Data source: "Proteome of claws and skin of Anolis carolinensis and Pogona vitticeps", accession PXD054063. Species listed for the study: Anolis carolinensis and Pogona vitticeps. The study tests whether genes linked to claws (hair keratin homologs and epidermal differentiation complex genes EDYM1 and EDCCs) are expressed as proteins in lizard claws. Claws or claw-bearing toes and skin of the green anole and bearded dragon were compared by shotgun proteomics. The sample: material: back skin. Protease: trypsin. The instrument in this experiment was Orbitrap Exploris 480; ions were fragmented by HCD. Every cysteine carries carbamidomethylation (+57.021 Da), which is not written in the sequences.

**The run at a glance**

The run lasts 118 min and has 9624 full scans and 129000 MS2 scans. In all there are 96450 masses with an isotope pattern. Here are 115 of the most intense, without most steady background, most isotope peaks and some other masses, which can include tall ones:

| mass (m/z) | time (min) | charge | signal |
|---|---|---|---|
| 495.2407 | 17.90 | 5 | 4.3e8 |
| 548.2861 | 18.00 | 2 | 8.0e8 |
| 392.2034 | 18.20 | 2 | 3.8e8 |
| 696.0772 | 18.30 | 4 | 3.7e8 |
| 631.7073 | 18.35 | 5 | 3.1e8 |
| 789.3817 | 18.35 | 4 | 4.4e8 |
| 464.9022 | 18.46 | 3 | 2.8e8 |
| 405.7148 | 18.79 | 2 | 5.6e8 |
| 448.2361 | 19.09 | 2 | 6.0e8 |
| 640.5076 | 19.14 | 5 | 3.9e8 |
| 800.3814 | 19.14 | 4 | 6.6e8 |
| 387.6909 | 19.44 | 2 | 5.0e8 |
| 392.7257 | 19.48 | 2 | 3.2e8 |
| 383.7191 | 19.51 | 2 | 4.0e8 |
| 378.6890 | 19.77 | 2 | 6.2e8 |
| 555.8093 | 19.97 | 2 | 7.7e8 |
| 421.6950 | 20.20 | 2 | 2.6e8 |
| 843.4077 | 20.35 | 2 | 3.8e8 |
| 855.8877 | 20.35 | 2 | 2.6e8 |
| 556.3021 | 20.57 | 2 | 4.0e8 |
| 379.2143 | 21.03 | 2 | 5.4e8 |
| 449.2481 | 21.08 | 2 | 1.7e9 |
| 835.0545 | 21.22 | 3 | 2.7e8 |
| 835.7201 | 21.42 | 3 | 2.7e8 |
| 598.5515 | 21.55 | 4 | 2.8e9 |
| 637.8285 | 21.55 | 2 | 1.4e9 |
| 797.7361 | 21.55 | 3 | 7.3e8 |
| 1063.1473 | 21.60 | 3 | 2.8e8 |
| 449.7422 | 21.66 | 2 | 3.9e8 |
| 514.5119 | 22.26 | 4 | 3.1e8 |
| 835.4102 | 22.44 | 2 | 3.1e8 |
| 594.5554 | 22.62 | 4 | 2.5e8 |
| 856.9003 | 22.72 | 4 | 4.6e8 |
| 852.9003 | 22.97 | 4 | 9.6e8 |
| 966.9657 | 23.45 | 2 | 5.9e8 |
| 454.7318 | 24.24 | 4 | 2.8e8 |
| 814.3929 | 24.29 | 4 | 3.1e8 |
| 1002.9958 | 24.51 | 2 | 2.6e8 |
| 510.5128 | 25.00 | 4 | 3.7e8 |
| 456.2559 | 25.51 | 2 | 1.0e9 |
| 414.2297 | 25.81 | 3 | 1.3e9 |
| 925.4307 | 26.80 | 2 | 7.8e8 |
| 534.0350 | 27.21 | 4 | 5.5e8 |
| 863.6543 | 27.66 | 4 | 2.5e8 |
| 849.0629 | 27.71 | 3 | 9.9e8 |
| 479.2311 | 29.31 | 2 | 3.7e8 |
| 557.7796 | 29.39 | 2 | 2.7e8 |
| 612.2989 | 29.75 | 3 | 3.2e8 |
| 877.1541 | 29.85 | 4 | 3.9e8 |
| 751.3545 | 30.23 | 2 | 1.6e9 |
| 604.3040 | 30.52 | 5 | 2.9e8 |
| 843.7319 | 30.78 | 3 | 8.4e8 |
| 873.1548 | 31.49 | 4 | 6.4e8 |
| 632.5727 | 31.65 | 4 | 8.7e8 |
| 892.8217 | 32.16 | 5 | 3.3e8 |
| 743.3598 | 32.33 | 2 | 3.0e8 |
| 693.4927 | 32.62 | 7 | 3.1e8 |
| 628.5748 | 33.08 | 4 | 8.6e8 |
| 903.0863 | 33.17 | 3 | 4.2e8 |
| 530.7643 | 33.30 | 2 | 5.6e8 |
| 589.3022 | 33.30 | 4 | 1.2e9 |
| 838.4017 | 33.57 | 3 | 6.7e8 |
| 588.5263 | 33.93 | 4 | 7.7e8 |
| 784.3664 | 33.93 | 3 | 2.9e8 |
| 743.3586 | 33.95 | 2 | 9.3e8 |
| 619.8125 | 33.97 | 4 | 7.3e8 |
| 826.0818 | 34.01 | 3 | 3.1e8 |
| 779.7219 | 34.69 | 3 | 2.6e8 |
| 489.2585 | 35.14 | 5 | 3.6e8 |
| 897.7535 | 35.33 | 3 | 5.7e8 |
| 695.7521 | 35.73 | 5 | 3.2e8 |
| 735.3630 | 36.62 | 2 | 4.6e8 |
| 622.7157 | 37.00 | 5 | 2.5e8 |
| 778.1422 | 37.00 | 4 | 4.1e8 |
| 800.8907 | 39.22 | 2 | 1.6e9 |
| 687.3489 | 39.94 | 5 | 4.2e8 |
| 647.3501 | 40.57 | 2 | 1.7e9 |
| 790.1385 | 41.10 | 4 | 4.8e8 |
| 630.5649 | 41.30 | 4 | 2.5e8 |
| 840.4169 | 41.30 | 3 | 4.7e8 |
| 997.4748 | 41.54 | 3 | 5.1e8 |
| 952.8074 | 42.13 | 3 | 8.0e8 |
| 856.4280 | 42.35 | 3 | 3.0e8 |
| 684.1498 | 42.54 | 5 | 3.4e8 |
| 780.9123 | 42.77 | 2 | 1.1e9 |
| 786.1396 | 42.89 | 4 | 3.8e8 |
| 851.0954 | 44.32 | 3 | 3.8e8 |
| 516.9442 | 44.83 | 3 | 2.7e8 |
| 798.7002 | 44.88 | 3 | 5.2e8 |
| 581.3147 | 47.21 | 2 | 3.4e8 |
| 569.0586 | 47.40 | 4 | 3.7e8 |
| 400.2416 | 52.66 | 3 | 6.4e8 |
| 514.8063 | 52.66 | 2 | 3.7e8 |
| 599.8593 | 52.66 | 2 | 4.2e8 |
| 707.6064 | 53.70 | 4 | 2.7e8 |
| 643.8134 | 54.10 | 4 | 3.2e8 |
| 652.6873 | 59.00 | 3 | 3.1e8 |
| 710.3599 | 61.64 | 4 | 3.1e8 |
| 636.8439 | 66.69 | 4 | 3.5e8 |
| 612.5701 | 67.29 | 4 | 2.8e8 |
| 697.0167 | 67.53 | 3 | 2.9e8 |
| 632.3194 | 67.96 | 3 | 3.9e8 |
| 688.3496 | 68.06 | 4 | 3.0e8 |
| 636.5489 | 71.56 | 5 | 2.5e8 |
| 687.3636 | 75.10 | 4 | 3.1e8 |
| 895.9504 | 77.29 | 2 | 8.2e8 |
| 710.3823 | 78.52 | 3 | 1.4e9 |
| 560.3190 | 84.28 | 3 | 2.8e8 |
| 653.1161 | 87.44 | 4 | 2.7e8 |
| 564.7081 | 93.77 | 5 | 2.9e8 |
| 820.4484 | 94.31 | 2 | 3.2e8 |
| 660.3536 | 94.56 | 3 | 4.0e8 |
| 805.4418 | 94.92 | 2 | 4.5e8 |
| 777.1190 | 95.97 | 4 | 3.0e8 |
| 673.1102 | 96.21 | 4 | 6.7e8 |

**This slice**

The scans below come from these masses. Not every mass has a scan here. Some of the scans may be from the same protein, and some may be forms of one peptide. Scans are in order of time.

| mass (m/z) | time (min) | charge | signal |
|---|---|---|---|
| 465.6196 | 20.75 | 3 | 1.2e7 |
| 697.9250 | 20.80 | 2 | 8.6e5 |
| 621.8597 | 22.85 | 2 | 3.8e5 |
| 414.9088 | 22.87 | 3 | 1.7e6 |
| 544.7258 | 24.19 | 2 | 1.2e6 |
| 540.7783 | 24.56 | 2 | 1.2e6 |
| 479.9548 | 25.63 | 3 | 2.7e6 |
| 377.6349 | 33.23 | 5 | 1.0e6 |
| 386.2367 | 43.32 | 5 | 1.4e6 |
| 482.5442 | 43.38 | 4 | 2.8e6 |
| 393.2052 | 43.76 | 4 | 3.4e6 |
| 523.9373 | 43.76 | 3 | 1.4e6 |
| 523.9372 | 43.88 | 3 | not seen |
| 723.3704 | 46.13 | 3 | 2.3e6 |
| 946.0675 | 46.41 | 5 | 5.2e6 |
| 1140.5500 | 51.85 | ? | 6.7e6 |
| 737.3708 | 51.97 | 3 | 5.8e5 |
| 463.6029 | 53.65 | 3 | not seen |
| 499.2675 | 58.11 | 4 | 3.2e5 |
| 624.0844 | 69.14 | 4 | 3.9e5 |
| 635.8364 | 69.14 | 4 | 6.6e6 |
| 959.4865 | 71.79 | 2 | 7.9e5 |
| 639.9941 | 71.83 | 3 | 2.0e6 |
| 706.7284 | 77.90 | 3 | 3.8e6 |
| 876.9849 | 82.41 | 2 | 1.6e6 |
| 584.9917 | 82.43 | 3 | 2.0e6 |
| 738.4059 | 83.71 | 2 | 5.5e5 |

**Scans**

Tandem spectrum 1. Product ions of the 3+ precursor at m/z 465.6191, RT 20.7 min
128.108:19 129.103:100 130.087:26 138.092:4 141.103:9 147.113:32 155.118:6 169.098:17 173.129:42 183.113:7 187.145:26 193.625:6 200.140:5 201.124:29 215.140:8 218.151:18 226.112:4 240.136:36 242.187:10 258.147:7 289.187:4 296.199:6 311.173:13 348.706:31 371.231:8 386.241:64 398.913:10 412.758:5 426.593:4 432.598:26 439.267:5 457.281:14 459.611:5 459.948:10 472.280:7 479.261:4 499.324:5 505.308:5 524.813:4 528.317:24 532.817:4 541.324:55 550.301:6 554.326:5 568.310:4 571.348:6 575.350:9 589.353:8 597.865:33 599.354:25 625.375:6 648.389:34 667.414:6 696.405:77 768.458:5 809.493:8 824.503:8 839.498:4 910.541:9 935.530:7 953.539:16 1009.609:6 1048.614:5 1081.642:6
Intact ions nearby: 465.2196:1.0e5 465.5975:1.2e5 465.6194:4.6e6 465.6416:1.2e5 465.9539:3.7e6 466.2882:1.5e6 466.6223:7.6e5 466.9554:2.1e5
Putative peptide: VTIKEKPAAAPAAK
ID confidence: high, 99%
From: Titin (TTN, A0ABM5EUM0)
Matched peaks: y1-H2O 129.103, y8 696.405, y4 386.241, y11++ 541.324, a2 173.129, internal-PAA 240.136, y13++ 648.389, y12++ 597.865, y1 147.113, y8++ 348.706, b2 201.124, internal-TI-CO 187.145, y13+++ 432.598, y1-NH3 130.087, y7 599.354, y6 528.317, y2 218.151, internal-PA 169.098, y10 953.539, y5 457.281, internal-PAAA 311.173, internal-IK 242.187, p-NH3+++ 459.948, y12+++ 398.913, internal-PA-CO 141.103, b12++ 589.353, internal-TI 215.140, y9 824.503, internal-IKE 371.231, y10-H2O 935.530, b2-H2O 183.113, internal-TIKE 472.280, internal-KE 258.147, y4++ 193.625, b10 1009.609, b3-H2O 296.199, y11 1081.642, b5 571.348, internal-IKEK 499.324, b10++ 505.308, b5-NH3 554.326, p-H2O+++ 459.611, y2-H2O 200.140, y9++ 412.758, y3 289.187, internal-PAAAPA 479.261

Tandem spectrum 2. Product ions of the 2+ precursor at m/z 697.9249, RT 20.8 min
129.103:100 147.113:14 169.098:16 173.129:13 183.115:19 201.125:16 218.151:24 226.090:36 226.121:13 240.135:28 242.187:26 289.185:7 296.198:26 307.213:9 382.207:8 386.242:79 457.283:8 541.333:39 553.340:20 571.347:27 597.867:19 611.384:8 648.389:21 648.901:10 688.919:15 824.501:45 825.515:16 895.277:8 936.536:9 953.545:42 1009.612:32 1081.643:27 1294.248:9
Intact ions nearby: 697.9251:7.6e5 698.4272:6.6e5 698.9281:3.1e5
Same neutral mass as scan 1, at another charge and at about the same time. The peaks in common include scan 1's y3, y4, y5, y9, y10, y11, y12++ and y13++.
Putative peptide: VTIKEKPAAAPAAK
ID confidence: high, 98%
From: Titin (TTN, A0ABM5EUM0)
Matched peaks: y1-H2O 129.103, y4 386.242, y9 824.501, y10 953.545, b10 1009.612, internal-PAA 240.135, b5 571.347, y11 1081.643, internal-IK 242.187, b3-H2O 296.198, y2 218.151, y13++ 648.389, b5-H2O 553.340, y12++ 597.867, b2-H2O 183.115, b2 201.125, internal-PA 169.098, p-H2O++ 688.919, y1 147.113, a2 173.129, y5 457.283, y3 289.185

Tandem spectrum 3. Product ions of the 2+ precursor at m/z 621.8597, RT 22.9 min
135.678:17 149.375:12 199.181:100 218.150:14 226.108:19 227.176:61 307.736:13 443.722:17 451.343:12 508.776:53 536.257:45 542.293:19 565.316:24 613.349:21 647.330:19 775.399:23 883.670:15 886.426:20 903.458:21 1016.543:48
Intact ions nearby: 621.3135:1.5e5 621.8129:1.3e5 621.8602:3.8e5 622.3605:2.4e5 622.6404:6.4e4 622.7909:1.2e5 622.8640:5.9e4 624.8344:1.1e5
Putative peptide: IIIQQKGDEAK
ID confidence: high, 99%
From: Titin (TTN, A0ABM5EUM0)
Matched peaks: a2 199.181, b2 227.176, y9++ 508.776, y9 1016.543, y10++ 565.316, y7 775.399, y8 903.458, p-NH3++ 613.349, y8-NH3 886.426, y8-NH3++ 443.722, y2 218.150

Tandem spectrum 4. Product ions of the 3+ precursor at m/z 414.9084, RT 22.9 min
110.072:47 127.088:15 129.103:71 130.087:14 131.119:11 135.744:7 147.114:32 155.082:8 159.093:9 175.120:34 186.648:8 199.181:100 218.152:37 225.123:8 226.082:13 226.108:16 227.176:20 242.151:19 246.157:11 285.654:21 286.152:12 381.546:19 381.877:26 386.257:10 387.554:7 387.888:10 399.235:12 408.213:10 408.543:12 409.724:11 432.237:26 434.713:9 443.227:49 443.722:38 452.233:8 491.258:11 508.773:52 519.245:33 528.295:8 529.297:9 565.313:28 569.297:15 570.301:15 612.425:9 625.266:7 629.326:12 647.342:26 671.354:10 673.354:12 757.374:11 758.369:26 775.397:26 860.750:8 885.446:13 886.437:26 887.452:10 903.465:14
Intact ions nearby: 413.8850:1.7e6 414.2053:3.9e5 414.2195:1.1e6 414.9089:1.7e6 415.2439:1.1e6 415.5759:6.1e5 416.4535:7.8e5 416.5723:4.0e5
The same neutral mass as scan 3, in a different charge state and at about the same time. Shared peaks include scan 3's b2, y2, y7, y8, y9++ and y10++.
Putative peptide: IIIQQKGDEAK
ID confidence: high, 99%
From: Titin (TTN, A0ABM5EUM0)
Matched peaks: a2 199.181, y1-H2O 129.103, y9++ 508.773, y8-H2O++ 443.227, y8-NH3++ 443.722, y2 218.152, y5 519.245, y1 147.114, y10++ 565.313, y6 647.342, y7 775.397, y8-NH3 886.437, y7-NH3 758.369, b2 227.176, internal-IQ 242.151, y8 903.465, y1-NH3 130.087, y8-H2O 885.446, y6-H2O 629.326, y7-H2O 757.374, y8++ 452.233
Looks chimeric with: REINGTHWAR (3+), giving y1 175.120, y2 246.157, b2 286.152, b3 399.235, y3 432.237, y4 569.297, b5 570.301, b6 671.354

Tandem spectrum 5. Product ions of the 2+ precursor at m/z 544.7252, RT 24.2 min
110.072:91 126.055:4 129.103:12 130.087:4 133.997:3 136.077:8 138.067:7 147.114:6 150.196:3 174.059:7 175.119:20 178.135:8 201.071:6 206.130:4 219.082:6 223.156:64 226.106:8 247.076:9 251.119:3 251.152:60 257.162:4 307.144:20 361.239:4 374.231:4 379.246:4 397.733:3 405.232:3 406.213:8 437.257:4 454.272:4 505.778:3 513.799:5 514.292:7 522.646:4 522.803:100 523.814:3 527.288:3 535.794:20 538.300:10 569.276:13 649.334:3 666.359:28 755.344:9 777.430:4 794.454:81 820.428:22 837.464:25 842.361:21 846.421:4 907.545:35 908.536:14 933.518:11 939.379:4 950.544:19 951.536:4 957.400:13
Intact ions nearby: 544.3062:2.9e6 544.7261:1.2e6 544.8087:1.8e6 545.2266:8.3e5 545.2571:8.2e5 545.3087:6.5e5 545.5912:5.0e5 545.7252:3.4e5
Putative peptide: MDSGEYVCK
ID confidence: fairly high, 90%
From: Titin (TTN, A0ABM5EUM0)
Matched peaks: y2 307.144, y8 957.400, y4 569.276, y1-H2O 129.103, b2 247.076, y6 755.344, imm(Y) 136.077, y3 406.213, y1 147.114, a2 219.082, y8-H2O 939.379, y1-NH3 130.087

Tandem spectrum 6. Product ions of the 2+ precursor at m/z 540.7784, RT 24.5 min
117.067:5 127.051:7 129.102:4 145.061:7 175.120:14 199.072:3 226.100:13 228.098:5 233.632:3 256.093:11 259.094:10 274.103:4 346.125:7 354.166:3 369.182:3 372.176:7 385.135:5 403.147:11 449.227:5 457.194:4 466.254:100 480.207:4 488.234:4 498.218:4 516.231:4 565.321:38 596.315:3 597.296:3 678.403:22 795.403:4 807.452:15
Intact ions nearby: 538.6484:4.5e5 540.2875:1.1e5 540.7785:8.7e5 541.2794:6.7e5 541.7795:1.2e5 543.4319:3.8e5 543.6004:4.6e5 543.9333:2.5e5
Putative peptide: GSEELVPGHR
ID confidence: high, 99%
From: Titin (TTN, A0ABM5EUM0)
Matched peaks: y4 466.254, y5 565.321, y6 678.403, y7 807.452, y1 175.120, b4 403.147, b3-H2O 256.093, internal-EE 259.094, b2 145.061, internal-EEL 372.176, internal-SEE 346.125, b2-H2O 127.051, b4-H2O 385.135, y4-NH3 449.227, a2 117.067, b5-H2O 498.218, b3 274.103, b5 516.231, a5 488.234, b6-H2O 597.296, internal-EEL-H2O 354.166

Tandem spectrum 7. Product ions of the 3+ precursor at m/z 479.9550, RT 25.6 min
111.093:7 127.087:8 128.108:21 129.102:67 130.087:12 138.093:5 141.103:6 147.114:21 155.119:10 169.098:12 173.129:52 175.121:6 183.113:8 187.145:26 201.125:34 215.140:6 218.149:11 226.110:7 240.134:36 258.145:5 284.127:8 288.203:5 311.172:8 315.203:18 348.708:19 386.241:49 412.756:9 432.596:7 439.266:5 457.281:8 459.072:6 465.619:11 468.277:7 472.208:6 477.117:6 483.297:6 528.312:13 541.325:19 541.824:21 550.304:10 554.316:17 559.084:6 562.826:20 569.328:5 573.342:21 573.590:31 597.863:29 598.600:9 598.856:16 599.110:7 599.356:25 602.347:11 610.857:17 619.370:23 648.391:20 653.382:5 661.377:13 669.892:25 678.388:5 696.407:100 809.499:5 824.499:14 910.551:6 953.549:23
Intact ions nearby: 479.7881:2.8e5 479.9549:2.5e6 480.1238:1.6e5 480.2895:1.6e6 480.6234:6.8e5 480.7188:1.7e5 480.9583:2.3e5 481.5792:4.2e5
Relative to scan 1, the neutral mass is about 43.01 Da heavier. Recurring here: that scan's y5, y6, y7, y8, y8++, y9, y9++ and y10. Moved by the same mass, divided by the ion's charge: that scan's b12++ to 610.857, y11++ to 562.826, y12++ to 619.370, y13++ to 669.892.
Putative peptide: VTIK(+43.01)EKPAAAPAAK
ID confidence: fairly high, 85%
From: Titin (TTN, A0ABM5EUM0)
Matched peaks: y8 696.407, y1-H2O 129.102, a2 173.129, y4 386.241, internal-PAA 240.134, b2 201.125, internal-TI-CO 187.145, y7 599.356, y13++ 669.892, y10 953.549, y12++ 619.370, y1 147.114, y11++ 562.826, y8++ 348.708, y11-NH3++ 554.316, b12++ 610.857, y9 824.499, y13-NH3++ 661.377, y6 528.312, internal-PA 169.098, y1-NH3 130.087, y2 218.149, b12-NH3++ 602.347, y9++ 412.756, y5 457.281, internal-PAAA 311.172, b2-H2O 183.113, b8 910.551, internal-TI 215.140, internal-PA-CO 141.103, internal-EK 258.145

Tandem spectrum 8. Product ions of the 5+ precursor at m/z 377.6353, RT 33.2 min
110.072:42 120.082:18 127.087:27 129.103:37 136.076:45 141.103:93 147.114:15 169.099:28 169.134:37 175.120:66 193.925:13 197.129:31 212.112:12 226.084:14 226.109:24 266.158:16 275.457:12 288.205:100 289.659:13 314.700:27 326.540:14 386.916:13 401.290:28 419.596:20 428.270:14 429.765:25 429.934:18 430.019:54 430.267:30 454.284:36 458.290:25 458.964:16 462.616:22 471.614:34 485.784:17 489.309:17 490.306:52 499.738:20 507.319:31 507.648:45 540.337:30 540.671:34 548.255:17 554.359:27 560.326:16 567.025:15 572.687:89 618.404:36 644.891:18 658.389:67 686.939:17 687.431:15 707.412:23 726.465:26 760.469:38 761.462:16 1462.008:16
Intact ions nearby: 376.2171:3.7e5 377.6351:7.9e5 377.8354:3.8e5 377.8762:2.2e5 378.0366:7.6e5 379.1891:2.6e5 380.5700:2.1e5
Putative peptide: APPVFHKKPRPVEILR
ID confidence: high, 99%
From: Titin (TTN, A0ABM5EUM0)
Matched peaks: y2 288.205, a2 141.103, y14+++ 572.687, y1 175.120, y8++ 490.306, y12+++ M+1 507.648, imm(H) 110.072, y12++ 760.469, internal-PV-CO 169.134, y10++ 618.404, y13+++ M+1 540.671, y12+++ 507.319, internal-PV 197.129, y13+++ 540.337, y3 401.290, b2 169.099, y9++ 554.359, y6 726.465, y11+++ 458.290, imm(F) 120.082, y11++ 686.939

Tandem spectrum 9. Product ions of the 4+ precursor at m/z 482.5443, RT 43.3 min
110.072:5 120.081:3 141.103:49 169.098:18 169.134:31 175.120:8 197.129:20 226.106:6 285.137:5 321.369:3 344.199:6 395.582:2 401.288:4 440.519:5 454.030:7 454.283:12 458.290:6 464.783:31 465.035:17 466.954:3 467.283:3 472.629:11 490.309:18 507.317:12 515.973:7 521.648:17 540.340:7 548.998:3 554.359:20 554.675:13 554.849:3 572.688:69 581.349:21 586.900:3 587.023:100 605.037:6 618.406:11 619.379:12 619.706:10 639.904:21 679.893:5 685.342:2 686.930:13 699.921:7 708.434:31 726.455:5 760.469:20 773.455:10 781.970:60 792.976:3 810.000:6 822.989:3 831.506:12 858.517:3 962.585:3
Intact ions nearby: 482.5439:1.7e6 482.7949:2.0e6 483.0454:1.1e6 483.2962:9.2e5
Relative to scan 8, the neutral mass is about 43.01 Da heavier. Recurring here: that scan's b2, y1, y3, y6, y8++ and y9++. Shifted by that mass, divided by the ion's charge: that scan's y10++ to 639.904, y11++ to 708.434, y11+++ to 472.629, y12++ to 781.970, y12+++ to 521.648.
Putative peptide: APPVFHK(+43.01)KPRPVEILR
ID confidence: medium, 80%
Runners-up: APPVFHKK(+43.01)PRPVEILR - very low, 5%
Too few site-determining ions to place the modification firmly.
From: Titin (TTN, A0ABM5EUM0)
Matched peaks for the leading candidate: y14+++ 587.023, y12++ 781.970, a2 141.103, y11++ 708.434, y15++++ 464.783, internal-PV-CO 169.134, y10++ 639.904, y9++ 554.359, internal-PV 197.129, y8++ 490.309, b2 169.098, y12+++ 521.648, y15++++ M+1 465.035, y13+++ 554.675, y13++ 831.506, y15+++ 619.379, y11+++ 472.629, y12-NH3++ 773.455, y1 175.120, y11-NH3++ 699.921, internal-PVF 344.199, y6 726.455, imm(H) 110.072, internal-FH 285.137, y14++++ 440.519, y3 401.288, y13-NH3++ 822.989, y8-NH3 962.585, imm(F) 120.081

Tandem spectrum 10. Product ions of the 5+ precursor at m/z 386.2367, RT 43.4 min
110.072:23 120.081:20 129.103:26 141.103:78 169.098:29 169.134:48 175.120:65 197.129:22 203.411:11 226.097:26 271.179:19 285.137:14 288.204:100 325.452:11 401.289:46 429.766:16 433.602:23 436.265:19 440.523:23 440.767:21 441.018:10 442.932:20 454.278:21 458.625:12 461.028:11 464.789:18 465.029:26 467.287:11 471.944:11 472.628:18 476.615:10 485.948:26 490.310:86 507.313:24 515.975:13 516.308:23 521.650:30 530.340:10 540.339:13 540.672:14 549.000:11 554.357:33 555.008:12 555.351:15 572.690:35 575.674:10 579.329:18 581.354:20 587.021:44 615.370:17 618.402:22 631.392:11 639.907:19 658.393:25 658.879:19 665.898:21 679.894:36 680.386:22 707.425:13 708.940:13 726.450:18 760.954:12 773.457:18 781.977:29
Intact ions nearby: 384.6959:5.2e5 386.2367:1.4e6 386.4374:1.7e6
Relative to scan 8, this peptide measures about 43.01 Da heavier. Recurring here: scan 8's b2, y1, y2, y3, y6, y8++ and y9++. Moved by the same mass, divided by the ion's charge: that scan's y10++ to 639.907, y11+++ to 472.628, y12++ to 781.977, y12+++ to 521.650, y14+++ to 587.021.
Putative peptide: APPVFHK(+43.01)KPRPVEILR
ID confidence: medium, 75%
Runners-up: APPVFHKK(+43.01)PRPVEILR - very low, 5%
Too few site-determining ions to place the modification firmly.
From: Titin (TTN, A0ABM5EUM0), if the peptide is right
Matched peaks for the leading candidate: y2 288.204, y8++ 490.310, a2 141.103, y1 175.120, internal-PV-CO 169.134, y3 401.289, y14+++ 587.021, y9++ 554.357, y12+++ 521.650, y12++ 781.977, b2 169.098, imm(H) 110.072, internal-PV 197.129, imm(F) 120.081, y2-NH3 271.179, y10++ 639.907, y11+++ 472.628, y12-NH3++ 773.457, internal-PRPVE 579.329, y6 726.450, internal-FH 285.137, y10-NH3++ 631.392

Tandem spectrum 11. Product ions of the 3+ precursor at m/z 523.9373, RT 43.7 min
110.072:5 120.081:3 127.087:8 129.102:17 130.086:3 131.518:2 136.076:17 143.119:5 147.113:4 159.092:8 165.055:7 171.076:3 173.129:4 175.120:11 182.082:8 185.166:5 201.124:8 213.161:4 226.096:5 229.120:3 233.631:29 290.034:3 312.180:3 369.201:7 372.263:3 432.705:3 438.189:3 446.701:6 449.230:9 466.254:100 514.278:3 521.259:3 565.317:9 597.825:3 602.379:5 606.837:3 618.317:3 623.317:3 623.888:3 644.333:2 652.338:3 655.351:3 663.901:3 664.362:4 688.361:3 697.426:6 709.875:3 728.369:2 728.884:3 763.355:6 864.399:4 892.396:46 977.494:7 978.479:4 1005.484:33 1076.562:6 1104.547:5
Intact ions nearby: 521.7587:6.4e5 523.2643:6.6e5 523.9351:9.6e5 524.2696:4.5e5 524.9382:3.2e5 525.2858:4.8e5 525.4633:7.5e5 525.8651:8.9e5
Relative to scan 6, the neutral mass is about 489.25 Da heavier. Shared peaks include that scan's y1, y4 and y5. Shifted by that mass: scan 6's b3 to 763.355 (b6 here), b4 to 892.396 (b7 here), b5 to 1005.484 (b8 here).
Putative peptide: WFRGSEELVPGHR
ID confidence: high, 99%
From: Titin (TTN, A0ABM5EUM0)
Matched peaks: y4 466.254, b7 892.396, b8 1005.484, y4++ 233.631, y1 175.120, y4-NH3 449.230, y5 565.317, imm(W) 159.092, y3 369.201, a8 977.494, b7++ 446.701, a9 1076.562, b6 763.355, b9 1104.547, internal-LV-CO 185.166, imm(H) 110.072, a7 864.399, internal-LV 213.161, imm(F) 120.081, b7-NH3++ 438.189, y2 312.180

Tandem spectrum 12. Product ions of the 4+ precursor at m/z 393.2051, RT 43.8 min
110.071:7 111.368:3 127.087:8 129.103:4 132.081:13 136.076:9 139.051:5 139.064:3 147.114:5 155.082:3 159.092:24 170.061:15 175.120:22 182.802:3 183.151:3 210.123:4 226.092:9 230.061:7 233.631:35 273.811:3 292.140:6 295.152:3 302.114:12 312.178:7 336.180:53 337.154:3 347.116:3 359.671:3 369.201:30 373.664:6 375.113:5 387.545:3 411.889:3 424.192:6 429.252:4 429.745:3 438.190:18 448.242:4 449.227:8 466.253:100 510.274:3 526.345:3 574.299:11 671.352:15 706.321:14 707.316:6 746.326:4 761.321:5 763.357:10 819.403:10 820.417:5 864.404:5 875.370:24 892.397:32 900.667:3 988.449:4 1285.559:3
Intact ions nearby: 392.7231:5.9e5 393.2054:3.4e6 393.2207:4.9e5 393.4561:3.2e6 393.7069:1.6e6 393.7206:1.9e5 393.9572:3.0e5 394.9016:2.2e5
The same neutral mass as scan 11, in a different charge state and at about the same time. The peaks in common include that scan's b6, b7, y1, y2, y3, y4 and y4++.
Putative peptide: WFRGSEELVPGHR
ID confidence: high, 99%
From: Titin (TTN, A0ABM5EUM0)
Matched peaks: y4 466.253, y4++ 233.631, b7 892.397, y3 369.201, imm(W) 159.092, b7-NH3 875.370, y1 175.120, b7-NH3++ 438.190, b6 763.357, internal-PG-CO 127.087, y4-NH3 449.227, y2 312.178, imm(H) 110.071, b6-NH3++ 373.664, internal-PGH 292.140, a7 864.404, b8-NH3 988.449, y4-H2O 448.242, b6-NH3 746.326, internal-PG 155.082, y2-NH3 295.152

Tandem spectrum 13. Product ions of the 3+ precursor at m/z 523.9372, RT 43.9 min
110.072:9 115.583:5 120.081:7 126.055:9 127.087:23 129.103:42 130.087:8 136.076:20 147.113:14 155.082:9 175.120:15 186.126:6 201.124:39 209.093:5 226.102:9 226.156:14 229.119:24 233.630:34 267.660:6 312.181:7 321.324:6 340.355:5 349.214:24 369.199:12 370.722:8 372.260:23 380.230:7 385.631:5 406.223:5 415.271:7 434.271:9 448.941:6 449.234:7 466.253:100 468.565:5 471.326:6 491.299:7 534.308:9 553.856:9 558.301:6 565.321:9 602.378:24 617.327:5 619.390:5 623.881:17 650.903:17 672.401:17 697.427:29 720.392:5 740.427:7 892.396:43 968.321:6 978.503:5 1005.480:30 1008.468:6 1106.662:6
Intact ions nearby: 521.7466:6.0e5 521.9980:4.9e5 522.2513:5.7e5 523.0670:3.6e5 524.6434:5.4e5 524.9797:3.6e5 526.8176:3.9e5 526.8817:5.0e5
Same precursor as scan 11 and at about the same time. Shared peaks include scan 11's b7, b8, y1, y2, y3, y4, y4++ and y5.
Putative peptide: WFRGSEELVPGHR
ID confidence: high, 99%
From: Titin (TTN, A0ABM5EUM0)
Matched peaks: y4 466.253, b7 892.396, y4++ 233.630, b8 1005.480, y1 175.120, y3 369.199, y5 565.321, imm(H) 110.072, y2 312.181, imm(F) 120.081

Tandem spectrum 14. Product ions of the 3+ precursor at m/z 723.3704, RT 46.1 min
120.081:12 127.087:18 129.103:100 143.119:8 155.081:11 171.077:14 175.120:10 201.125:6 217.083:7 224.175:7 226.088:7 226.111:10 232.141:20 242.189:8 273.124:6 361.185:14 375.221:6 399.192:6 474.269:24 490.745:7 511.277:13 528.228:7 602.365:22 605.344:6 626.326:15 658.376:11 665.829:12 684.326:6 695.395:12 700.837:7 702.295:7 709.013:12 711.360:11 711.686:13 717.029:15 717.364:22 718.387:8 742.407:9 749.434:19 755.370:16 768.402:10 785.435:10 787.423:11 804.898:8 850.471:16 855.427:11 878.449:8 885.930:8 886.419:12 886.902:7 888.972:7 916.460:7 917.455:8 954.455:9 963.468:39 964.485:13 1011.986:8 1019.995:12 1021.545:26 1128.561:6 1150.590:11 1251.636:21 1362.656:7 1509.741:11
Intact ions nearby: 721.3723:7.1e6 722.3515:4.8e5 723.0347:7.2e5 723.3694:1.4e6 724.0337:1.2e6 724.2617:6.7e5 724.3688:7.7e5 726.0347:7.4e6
Putative peptide: KLSETVEETEGNTFKLEGR selected as M+1
ID confidence: high, 99%
From: Titin (TTN, A0ABM5EUM0)
Matched peaks: y17++ 963.468, y9 1021.545, y4 474.269, y5 602.365, p-NH3+++ 717.364, y11 1251.636, y2 232.141, y6 749.434, y13++ 755.370, y7 850.471, y11++ 626.326, p-H2O+++ 717.029, y3 361.185, y9++ 511.277, y18++ 1019.995, imm(F) 120.081, y10 1150.590, y15++ 855.427, b7 787.423, b6 658.376, y13 1509.741, y1 175.120, y17-H2O++ 954.455, b2 242.189, y14++ 804.898, b8 M+1 917.455, internal-SE 217.083, b2-H2O 224.175, b8 916.460, b13-H2O++ 700.837, y12-H2O 1362.656, b10-H2O 1128.561, y6++ 375.221, internal-LS 201.125

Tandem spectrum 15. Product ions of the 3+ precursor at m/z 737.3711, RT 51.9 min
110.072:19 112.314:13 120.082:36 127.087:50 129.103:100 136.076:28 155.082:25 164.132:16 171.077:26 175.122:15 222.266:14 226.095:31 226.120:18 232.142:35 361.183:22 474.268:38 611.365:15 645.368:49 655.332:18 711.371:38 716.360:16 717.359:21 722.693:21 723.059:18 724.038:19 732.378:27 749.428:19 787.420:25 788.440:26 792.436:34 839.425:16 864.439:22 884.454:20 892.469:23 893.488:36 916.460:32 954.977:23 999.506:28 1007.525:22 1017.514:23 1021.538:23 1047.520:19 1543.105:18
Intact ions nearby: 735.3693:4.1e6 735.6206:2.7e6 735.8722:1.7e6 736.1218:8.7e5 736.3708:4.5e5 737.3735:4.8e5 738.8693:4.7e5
Putative peptide: KLSETVEETEGNTFK(+43.01)LEGR
ID confidence: fairly high, 90%
From: Titin (TTN, A0ABM5EUM0)
Matched peaks: y5 645.368, y4 474.268, imm(F) 120.082, y7 893.488, y2 232.142, y6 792.436, b8 916.460, b9-H2O 999.506, b7 787.420, b9 1017.514, y8 1007.525, y3 361.183, y9-NH3 1047.520, y1 175.122

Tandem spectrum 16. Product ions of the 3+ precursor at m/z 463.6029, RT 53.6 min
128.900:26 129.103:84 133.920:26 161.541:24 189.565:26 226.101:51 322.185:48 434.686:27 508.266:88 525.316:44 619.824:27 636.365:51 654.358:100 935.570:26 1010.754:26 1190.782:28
Putative peptide: GTRPLEVKWFR
ID confidence: high, 99%
From: Titin (TTN, A0ABM5EUM0)
Matched peaks: b6 654.358, y3 508.266, y4 636.365, y2 322.185, b5 525.316

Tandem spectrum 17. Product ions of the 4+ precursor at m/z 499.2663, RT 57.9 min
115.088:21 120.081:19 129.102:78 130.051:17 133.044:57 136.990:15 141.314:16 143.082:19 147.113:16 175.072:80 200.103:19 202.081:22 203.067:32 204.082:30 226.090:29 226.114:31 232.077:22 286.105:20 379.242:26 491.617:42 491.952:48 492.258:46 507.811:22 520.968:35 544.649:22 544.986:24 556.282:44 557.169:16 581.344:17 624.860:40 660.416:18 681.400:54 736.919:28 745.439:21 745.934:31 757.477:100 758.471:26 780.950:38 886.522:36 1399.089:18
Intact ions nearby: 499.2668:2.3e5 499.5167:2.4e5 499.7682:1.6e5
Putative peptide: DSCAAQLSFKEPPRFIK
ID confidence: fairly high, 90%
From: Titin (TTN, A0ABM5EUM0)
Matched peaks: y6 757.477, a2 175.072, y1-H2O 129.102, imm(C(cam)) 133.044, y11++ 681.400, y10++ 624.860, y13++ 780.950, y7 886.522, y13+++ 520.968, b2 203.067, y12++ M+1 745.934, internal-CA-CO 204.082, y12-NH3++ 736.919, y6++ 379.242, y14+++ M+1 544.986, internal-CA 232.077, y8++ 507.811, y14+++ 544.649, y12++ 745.439, internal-AA-CO 115.088, internal-AQ 200.103, internal-AA 143.082, imm(F) 120.081, y5 660.416, y9++ 581.344, y1 147.113

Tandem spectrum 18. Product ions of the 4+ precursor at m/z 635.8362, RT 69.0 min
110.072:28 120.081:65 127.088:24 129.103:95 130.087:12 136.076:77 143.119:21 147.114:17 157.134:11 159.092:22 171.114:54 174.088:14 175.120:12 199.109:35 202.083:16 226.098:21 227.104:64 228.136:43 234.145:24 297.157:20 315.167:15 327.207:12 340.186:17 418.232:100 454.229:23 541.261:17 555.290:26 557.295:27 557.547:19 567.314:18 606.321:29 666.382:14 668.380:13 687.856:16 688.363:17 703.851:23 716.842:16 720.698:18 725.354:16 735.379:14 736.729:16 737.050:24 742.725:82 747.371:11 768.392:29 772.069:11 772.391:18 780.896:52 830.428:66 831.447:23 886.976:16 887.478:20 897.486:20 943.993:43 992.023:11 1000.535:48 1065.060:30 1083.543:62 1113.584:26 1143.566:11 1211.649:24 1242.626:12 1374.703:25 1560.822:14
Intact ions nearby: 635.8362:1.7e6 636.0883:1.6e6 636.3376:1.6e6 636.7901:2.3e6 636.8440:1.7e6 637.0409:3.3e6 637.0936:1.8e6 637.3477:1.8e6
Putative peptide: IGGSPEINIVWYKGETQIHPSSK
ID confidence: high, 99%
From: Titin (TTN, A0ABM5EUM0)
Matched peaks: y4 418.232, y1-H2O 129.103, y19+++ 742.725, imm(Y) 136.076, y14++ 830.428, internal-PE 227.104, y10 1083.543, b2 171.114, y13++ 780.896, y17++ 1000.535, b3 228.136, y16++ 943.993, internal-PE-CO 199.109, y18++ 1065.060, b8 768.392, y11++ 606.321, imm(H) 110.072, y19++ 1113.584, y5 555.290, y12 1374.703, y2 234.145, y11 1211.649, internal-PEIN 454.229, imm(W) 159.092, a2 143.119, y8 897.486, b4-H2O 297.157, y15++ M+1 887.478, internal-PEINI 567.314, y13-NH3++ 772.391, b6 541.261, y1 147.114, y12++ M+1 688.363, internal-PEI 340.186, y12++ 687.856, y15++ 886.976, internal-GGS 202.083, b4 315.167, internal-PEINIV 666.382, y6 668.380, y1-NH3 130.087, y17-NH3++ 992.023

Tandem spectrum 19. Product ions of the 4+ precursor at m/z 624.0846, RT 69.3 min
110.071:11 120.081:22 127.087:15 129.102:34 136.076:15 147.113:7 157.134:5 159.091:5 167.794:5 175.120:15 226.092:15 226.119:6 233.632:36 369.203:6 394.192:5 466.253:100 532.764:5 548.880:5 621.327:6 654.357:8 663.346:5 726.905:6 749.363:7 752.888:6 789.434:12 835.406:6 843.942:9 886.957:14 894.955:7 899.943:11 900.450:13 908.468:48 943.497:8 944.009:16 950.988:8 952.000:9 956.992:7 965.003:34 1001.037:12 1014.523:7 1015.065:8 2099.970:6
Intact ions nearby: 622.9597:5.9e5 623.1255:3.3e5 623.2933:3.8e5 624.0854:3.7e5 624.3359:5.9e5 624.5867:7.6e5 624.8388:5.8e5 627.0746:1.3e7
Putative peptide: GTRPLEVK(+43.01)WFRGSEELVPGHR
ID confidence: very low, 35%
From: Titin (TTN, A0ABM5EUM0), if the peptide is right
Matched peaks: y4 466.253, b15++ 908.468, y4++ 233.632, b16++ 965.003, imm(F) 120.081, y1 175.120, b15-NH3++ M+1 900.450, y7-H2O 789.434, imm(H) 110.071, b15-NH3++ 899.943, b14++ 843.942, b6 654.357, b17++ 1014.523, b12-H2O++ 726.905, y3 369.203, imm(W) 159.091

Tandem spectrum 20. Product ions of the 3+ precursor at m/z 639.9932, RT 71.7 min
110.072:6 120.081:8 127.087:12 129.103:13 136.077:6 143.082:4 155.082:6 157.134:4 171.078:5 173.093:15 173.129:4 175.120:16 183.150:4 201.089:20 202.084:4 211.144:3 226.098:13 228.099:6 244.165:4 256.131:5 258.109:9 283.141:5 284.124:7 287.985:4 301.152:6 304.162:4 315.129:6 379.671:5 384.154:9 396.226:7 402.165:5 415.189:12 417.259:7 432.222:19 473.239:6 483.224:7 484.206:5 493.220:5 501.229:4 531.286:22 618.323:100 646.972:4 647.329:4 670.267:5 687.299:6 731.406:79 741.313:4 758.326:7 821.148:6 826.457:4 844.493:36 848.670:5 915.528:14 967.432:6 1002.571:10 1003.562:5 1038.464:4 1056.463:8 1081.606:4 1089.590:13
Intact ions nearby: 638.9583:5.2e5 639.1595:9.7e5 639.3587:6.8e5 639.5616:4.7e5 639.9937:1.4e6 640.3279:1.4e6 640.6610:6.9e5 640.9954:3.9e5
Putative peptide: AENSVGEAASSALLSVQER
ID confidence: high, 99%
From: Titin (TTN, A0ABM5EUM0)
Matched peaks: y5 618.323, y6 731.406, y7 844.493, y4 531.286, b2 201.089, y3 432.222, y1 175.120, a2 173.093, y8 915.528, y10 1089.590, y3-NH3 415.189, y9 1002.571, internal-QE 258.109, b4-H2O 384.154, b12-H2O 1056.463, b8 758.326, b5-H2O 483.224, b7 687.299, y5-NH3++ 301.152, b3 315.129, a5 473.239, b5-NH3 484.206, b7-NH3 670.267, b4 402.165, internal-AA 143.082, y2 304.162, b5 501.229, b8-NH3 741.313, internal-NS 202.084

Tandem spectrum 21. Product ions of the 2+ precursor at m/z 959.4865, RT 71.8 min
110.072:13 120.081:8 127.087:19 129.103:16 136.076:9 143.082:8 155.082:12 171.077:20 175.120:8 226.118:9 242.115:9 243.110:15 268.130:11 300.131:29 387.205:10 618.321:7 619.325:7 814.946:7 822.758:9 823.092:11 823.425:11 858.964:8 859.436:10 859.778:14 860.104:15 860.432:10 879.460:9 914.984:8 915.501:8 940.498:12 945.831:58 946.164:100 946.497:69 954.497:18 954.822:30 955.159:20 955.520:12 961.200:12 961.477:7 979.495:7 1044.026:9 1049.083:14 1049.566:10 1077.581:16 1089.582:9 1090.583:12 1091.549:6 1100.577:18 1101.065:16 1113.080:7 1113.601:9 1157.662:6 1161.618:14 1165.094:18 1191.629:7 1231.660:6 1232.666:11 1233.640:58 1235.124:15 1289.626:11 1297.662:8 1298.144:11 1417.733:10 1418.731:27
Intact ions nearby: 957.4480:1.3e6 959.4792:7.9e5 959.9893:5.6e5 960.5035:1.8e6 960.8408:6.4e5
The same neutral mass as scan 20, at another charge and at about the same time. Shared peaks include scan 20's y1, y5 and y10.
Putative peptide: AENSVGEAASSALLSVQER
ID confidence: fairly high, 90%
From: Titin (TTN, A0ABM5EUM0)
Matched peaks: y10 M+1 1090.583, y14 1417.733, y17++ 859.436, y10 1089.582, y1 175.120, y5 618.321, y12 1231.660

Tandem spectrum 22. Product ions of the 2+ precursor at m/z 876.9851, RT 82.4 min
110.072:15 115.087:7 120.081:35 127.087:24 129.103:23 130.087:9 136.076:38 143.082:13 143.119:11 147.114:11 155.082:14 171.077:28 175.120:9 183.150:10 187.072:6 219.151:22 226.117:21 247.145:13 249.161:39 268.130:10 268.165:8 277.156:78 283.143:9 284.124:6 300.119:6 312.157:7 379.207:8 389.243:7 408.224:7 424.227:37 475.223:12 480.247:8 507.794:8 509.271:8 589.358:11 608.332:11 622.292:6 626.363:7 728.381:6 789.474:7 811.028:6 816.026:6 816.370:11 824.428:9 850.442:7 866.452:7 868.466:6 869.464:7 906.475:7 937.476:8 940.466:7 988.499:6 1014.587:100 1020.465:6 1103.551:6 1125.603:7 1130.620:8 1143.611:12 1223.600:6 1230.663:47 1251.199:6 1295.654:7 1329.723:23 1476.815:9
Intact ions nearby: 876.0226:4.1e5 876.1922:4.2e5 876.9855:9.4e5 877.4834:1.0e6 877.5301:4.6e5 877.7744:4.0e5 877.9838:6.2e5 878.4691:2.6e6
Putative peptide: LYFVSEPQSITVIEK
ID confidence: fairly high, 90%
From: Titin (TTN, A0ABM5EUM0)
Matched peaks: y9 1014.587, b2 277.156, y11 1230.663, a2 249.161, imm(Y) 136.076, b3 424.227, imm(F) 120.081, y1-H2O 129.103, y12 1329.723, internal-FV-CO 219.151, internal-FV 247.145, y10 1143.611, y5 589.358, y1 147.114, y1-NH3 130.087, y13 1476.815, y9++ 507.794, y10-H2O 1125.603, y7 789.474, y3 389.243, p-NH3++ 868.466

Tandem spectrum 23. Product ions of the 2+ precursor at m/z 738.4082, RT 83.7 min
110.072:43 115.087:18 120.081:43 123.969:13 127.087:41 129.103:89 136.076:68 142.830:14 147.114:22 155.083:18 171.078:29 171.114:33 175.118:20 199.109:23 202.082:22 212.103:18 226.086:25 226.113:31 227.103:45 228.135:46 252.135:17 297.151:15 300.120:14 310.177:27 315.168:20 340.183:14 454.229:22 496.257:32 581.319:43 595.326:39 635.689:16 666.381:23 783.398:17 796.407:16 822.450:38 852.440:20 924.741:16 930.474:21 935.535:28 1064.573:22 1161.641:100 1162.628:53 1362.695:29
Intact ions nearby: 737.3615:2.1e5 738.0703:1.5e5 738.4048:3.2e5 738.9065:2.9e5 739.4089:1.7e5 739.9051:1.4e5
Against scan 18, this peptide measures about 1064.51 Da lighter. Shared peaks include scan 18's b2, b3, b4 and y1. Shifted by that mass, divided by the ion's charge: scan 18's y19++ to 581.319 (y9++ here).
Putative peptide: IGGSPEINIVWYK
ID confidence: fairly high, 90%
From: Titin (TTN, A0ABM5EUM0)
Matched peaks: y9 1161.641, y1-H2O 129.103, imm(Y) 136.076, b3 228.135, internal-PE 227.103, y9++ 581.319, y4 595.326, y6 822.450, b2 171.114, y3 496.257, y12 1362.695, y7 935.535, y2 310.177, internal-PE-CO 199.109, internal-PEINIV 666.381, internal-GGS 202.082, y1 147.114, y8 1064.573, internal-PEIN 454.229, b4 315.168, b4-H2O 297.151

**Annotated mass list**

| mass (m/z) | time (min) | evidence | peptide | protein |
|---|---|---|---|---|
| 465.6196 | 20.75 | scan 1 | VTIKEKPAAAPAAK | TTN |
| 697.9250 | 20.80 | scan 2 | VTIKEKPAAAPAAK | TTN |
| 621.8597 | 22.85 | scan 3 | IIIQQKGDEAK | TTN |
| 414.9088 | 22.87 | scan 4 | IIIQQKGDEAK | TTN |
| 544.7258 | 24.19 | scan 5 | MDSGEYVCK | TTN |
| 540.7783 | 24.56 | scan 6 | GSEELVPGHR | TTN |
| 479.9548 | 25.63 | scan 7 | VTIK(+43.01)EKPAAAPAAK | TTN |
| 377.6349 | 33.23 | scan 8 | APPVFHKKPRPVEILR | TTN |
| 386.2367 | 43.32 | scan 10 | APPVFHK(+43.01)KPRPVEILR (uncertain) | TTN, if the peptide is right |
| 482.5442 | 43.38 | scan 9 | APPVFHK(+43.01)KPRPVEILR (site uncertain) | TTN |
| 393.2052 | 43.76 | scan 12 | WFRGSEELVPGHR | TTN |
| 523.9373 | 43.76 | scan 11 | WFRGSEELVPGHR | TTN |
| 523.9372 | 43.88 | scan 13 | WFRGSEELVPGHR | TTN |
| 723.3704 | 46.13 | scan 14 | KLSETVEETEGNTFKLEGR selected as M+1 | TTN |
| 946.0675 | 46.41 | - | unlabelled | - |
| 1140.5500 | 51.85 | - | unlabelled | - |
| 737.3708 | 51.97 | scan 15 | KLSETVEETEGNTFK(+43.01)LEGR | TTN |
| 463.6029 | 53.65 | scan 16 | GTRPLEVKWFR | TTN |
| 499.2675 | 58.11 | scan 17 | DSCAAQLSFKEPPRFIK | TTN |
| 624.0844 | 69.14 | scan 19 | GTRPLEVK(+43.01)WFRGSEELVPGHR (only a guess) | TTN, if the peptide is right |
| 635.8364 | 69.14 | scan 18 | IGGSPEINIVWYKGETQIHPSSK | TTN |
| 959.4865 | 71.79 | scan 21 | AENSVGEAASSALLSVQER | TTN |
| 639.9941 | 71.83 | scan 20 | AENSVGEAASSALLSVQER | TTN |
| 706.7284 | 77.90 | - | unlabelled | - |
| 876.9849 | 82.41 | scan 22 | LYFVSEPQSITVIEK | TTN |
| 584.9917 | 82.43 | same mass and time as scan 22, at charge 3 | LYFVSEPQSITVIEK | TTN |
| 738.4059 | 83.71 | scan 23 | IGGSPEINIVWYK | TTN |

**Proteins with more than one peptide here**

- Scans 1, 2, 3, 4, 5, 6, 7, 8, 9, 11, 12, 13, 14, 15, 16, 17, 18, 20, 21, 22 and 23: 13 peptides of Titin (TTN, A0ABM5EUM0). These scans cover residues 8486-8502, 8522-8544, 8590-8605, 8993-9013, 9228-9246, 9447-9465, 9604-9612, 9626-9639, 9647-9661 and 9694-9704 of its 35318 residues. Scans 10 and 19 may belong here too.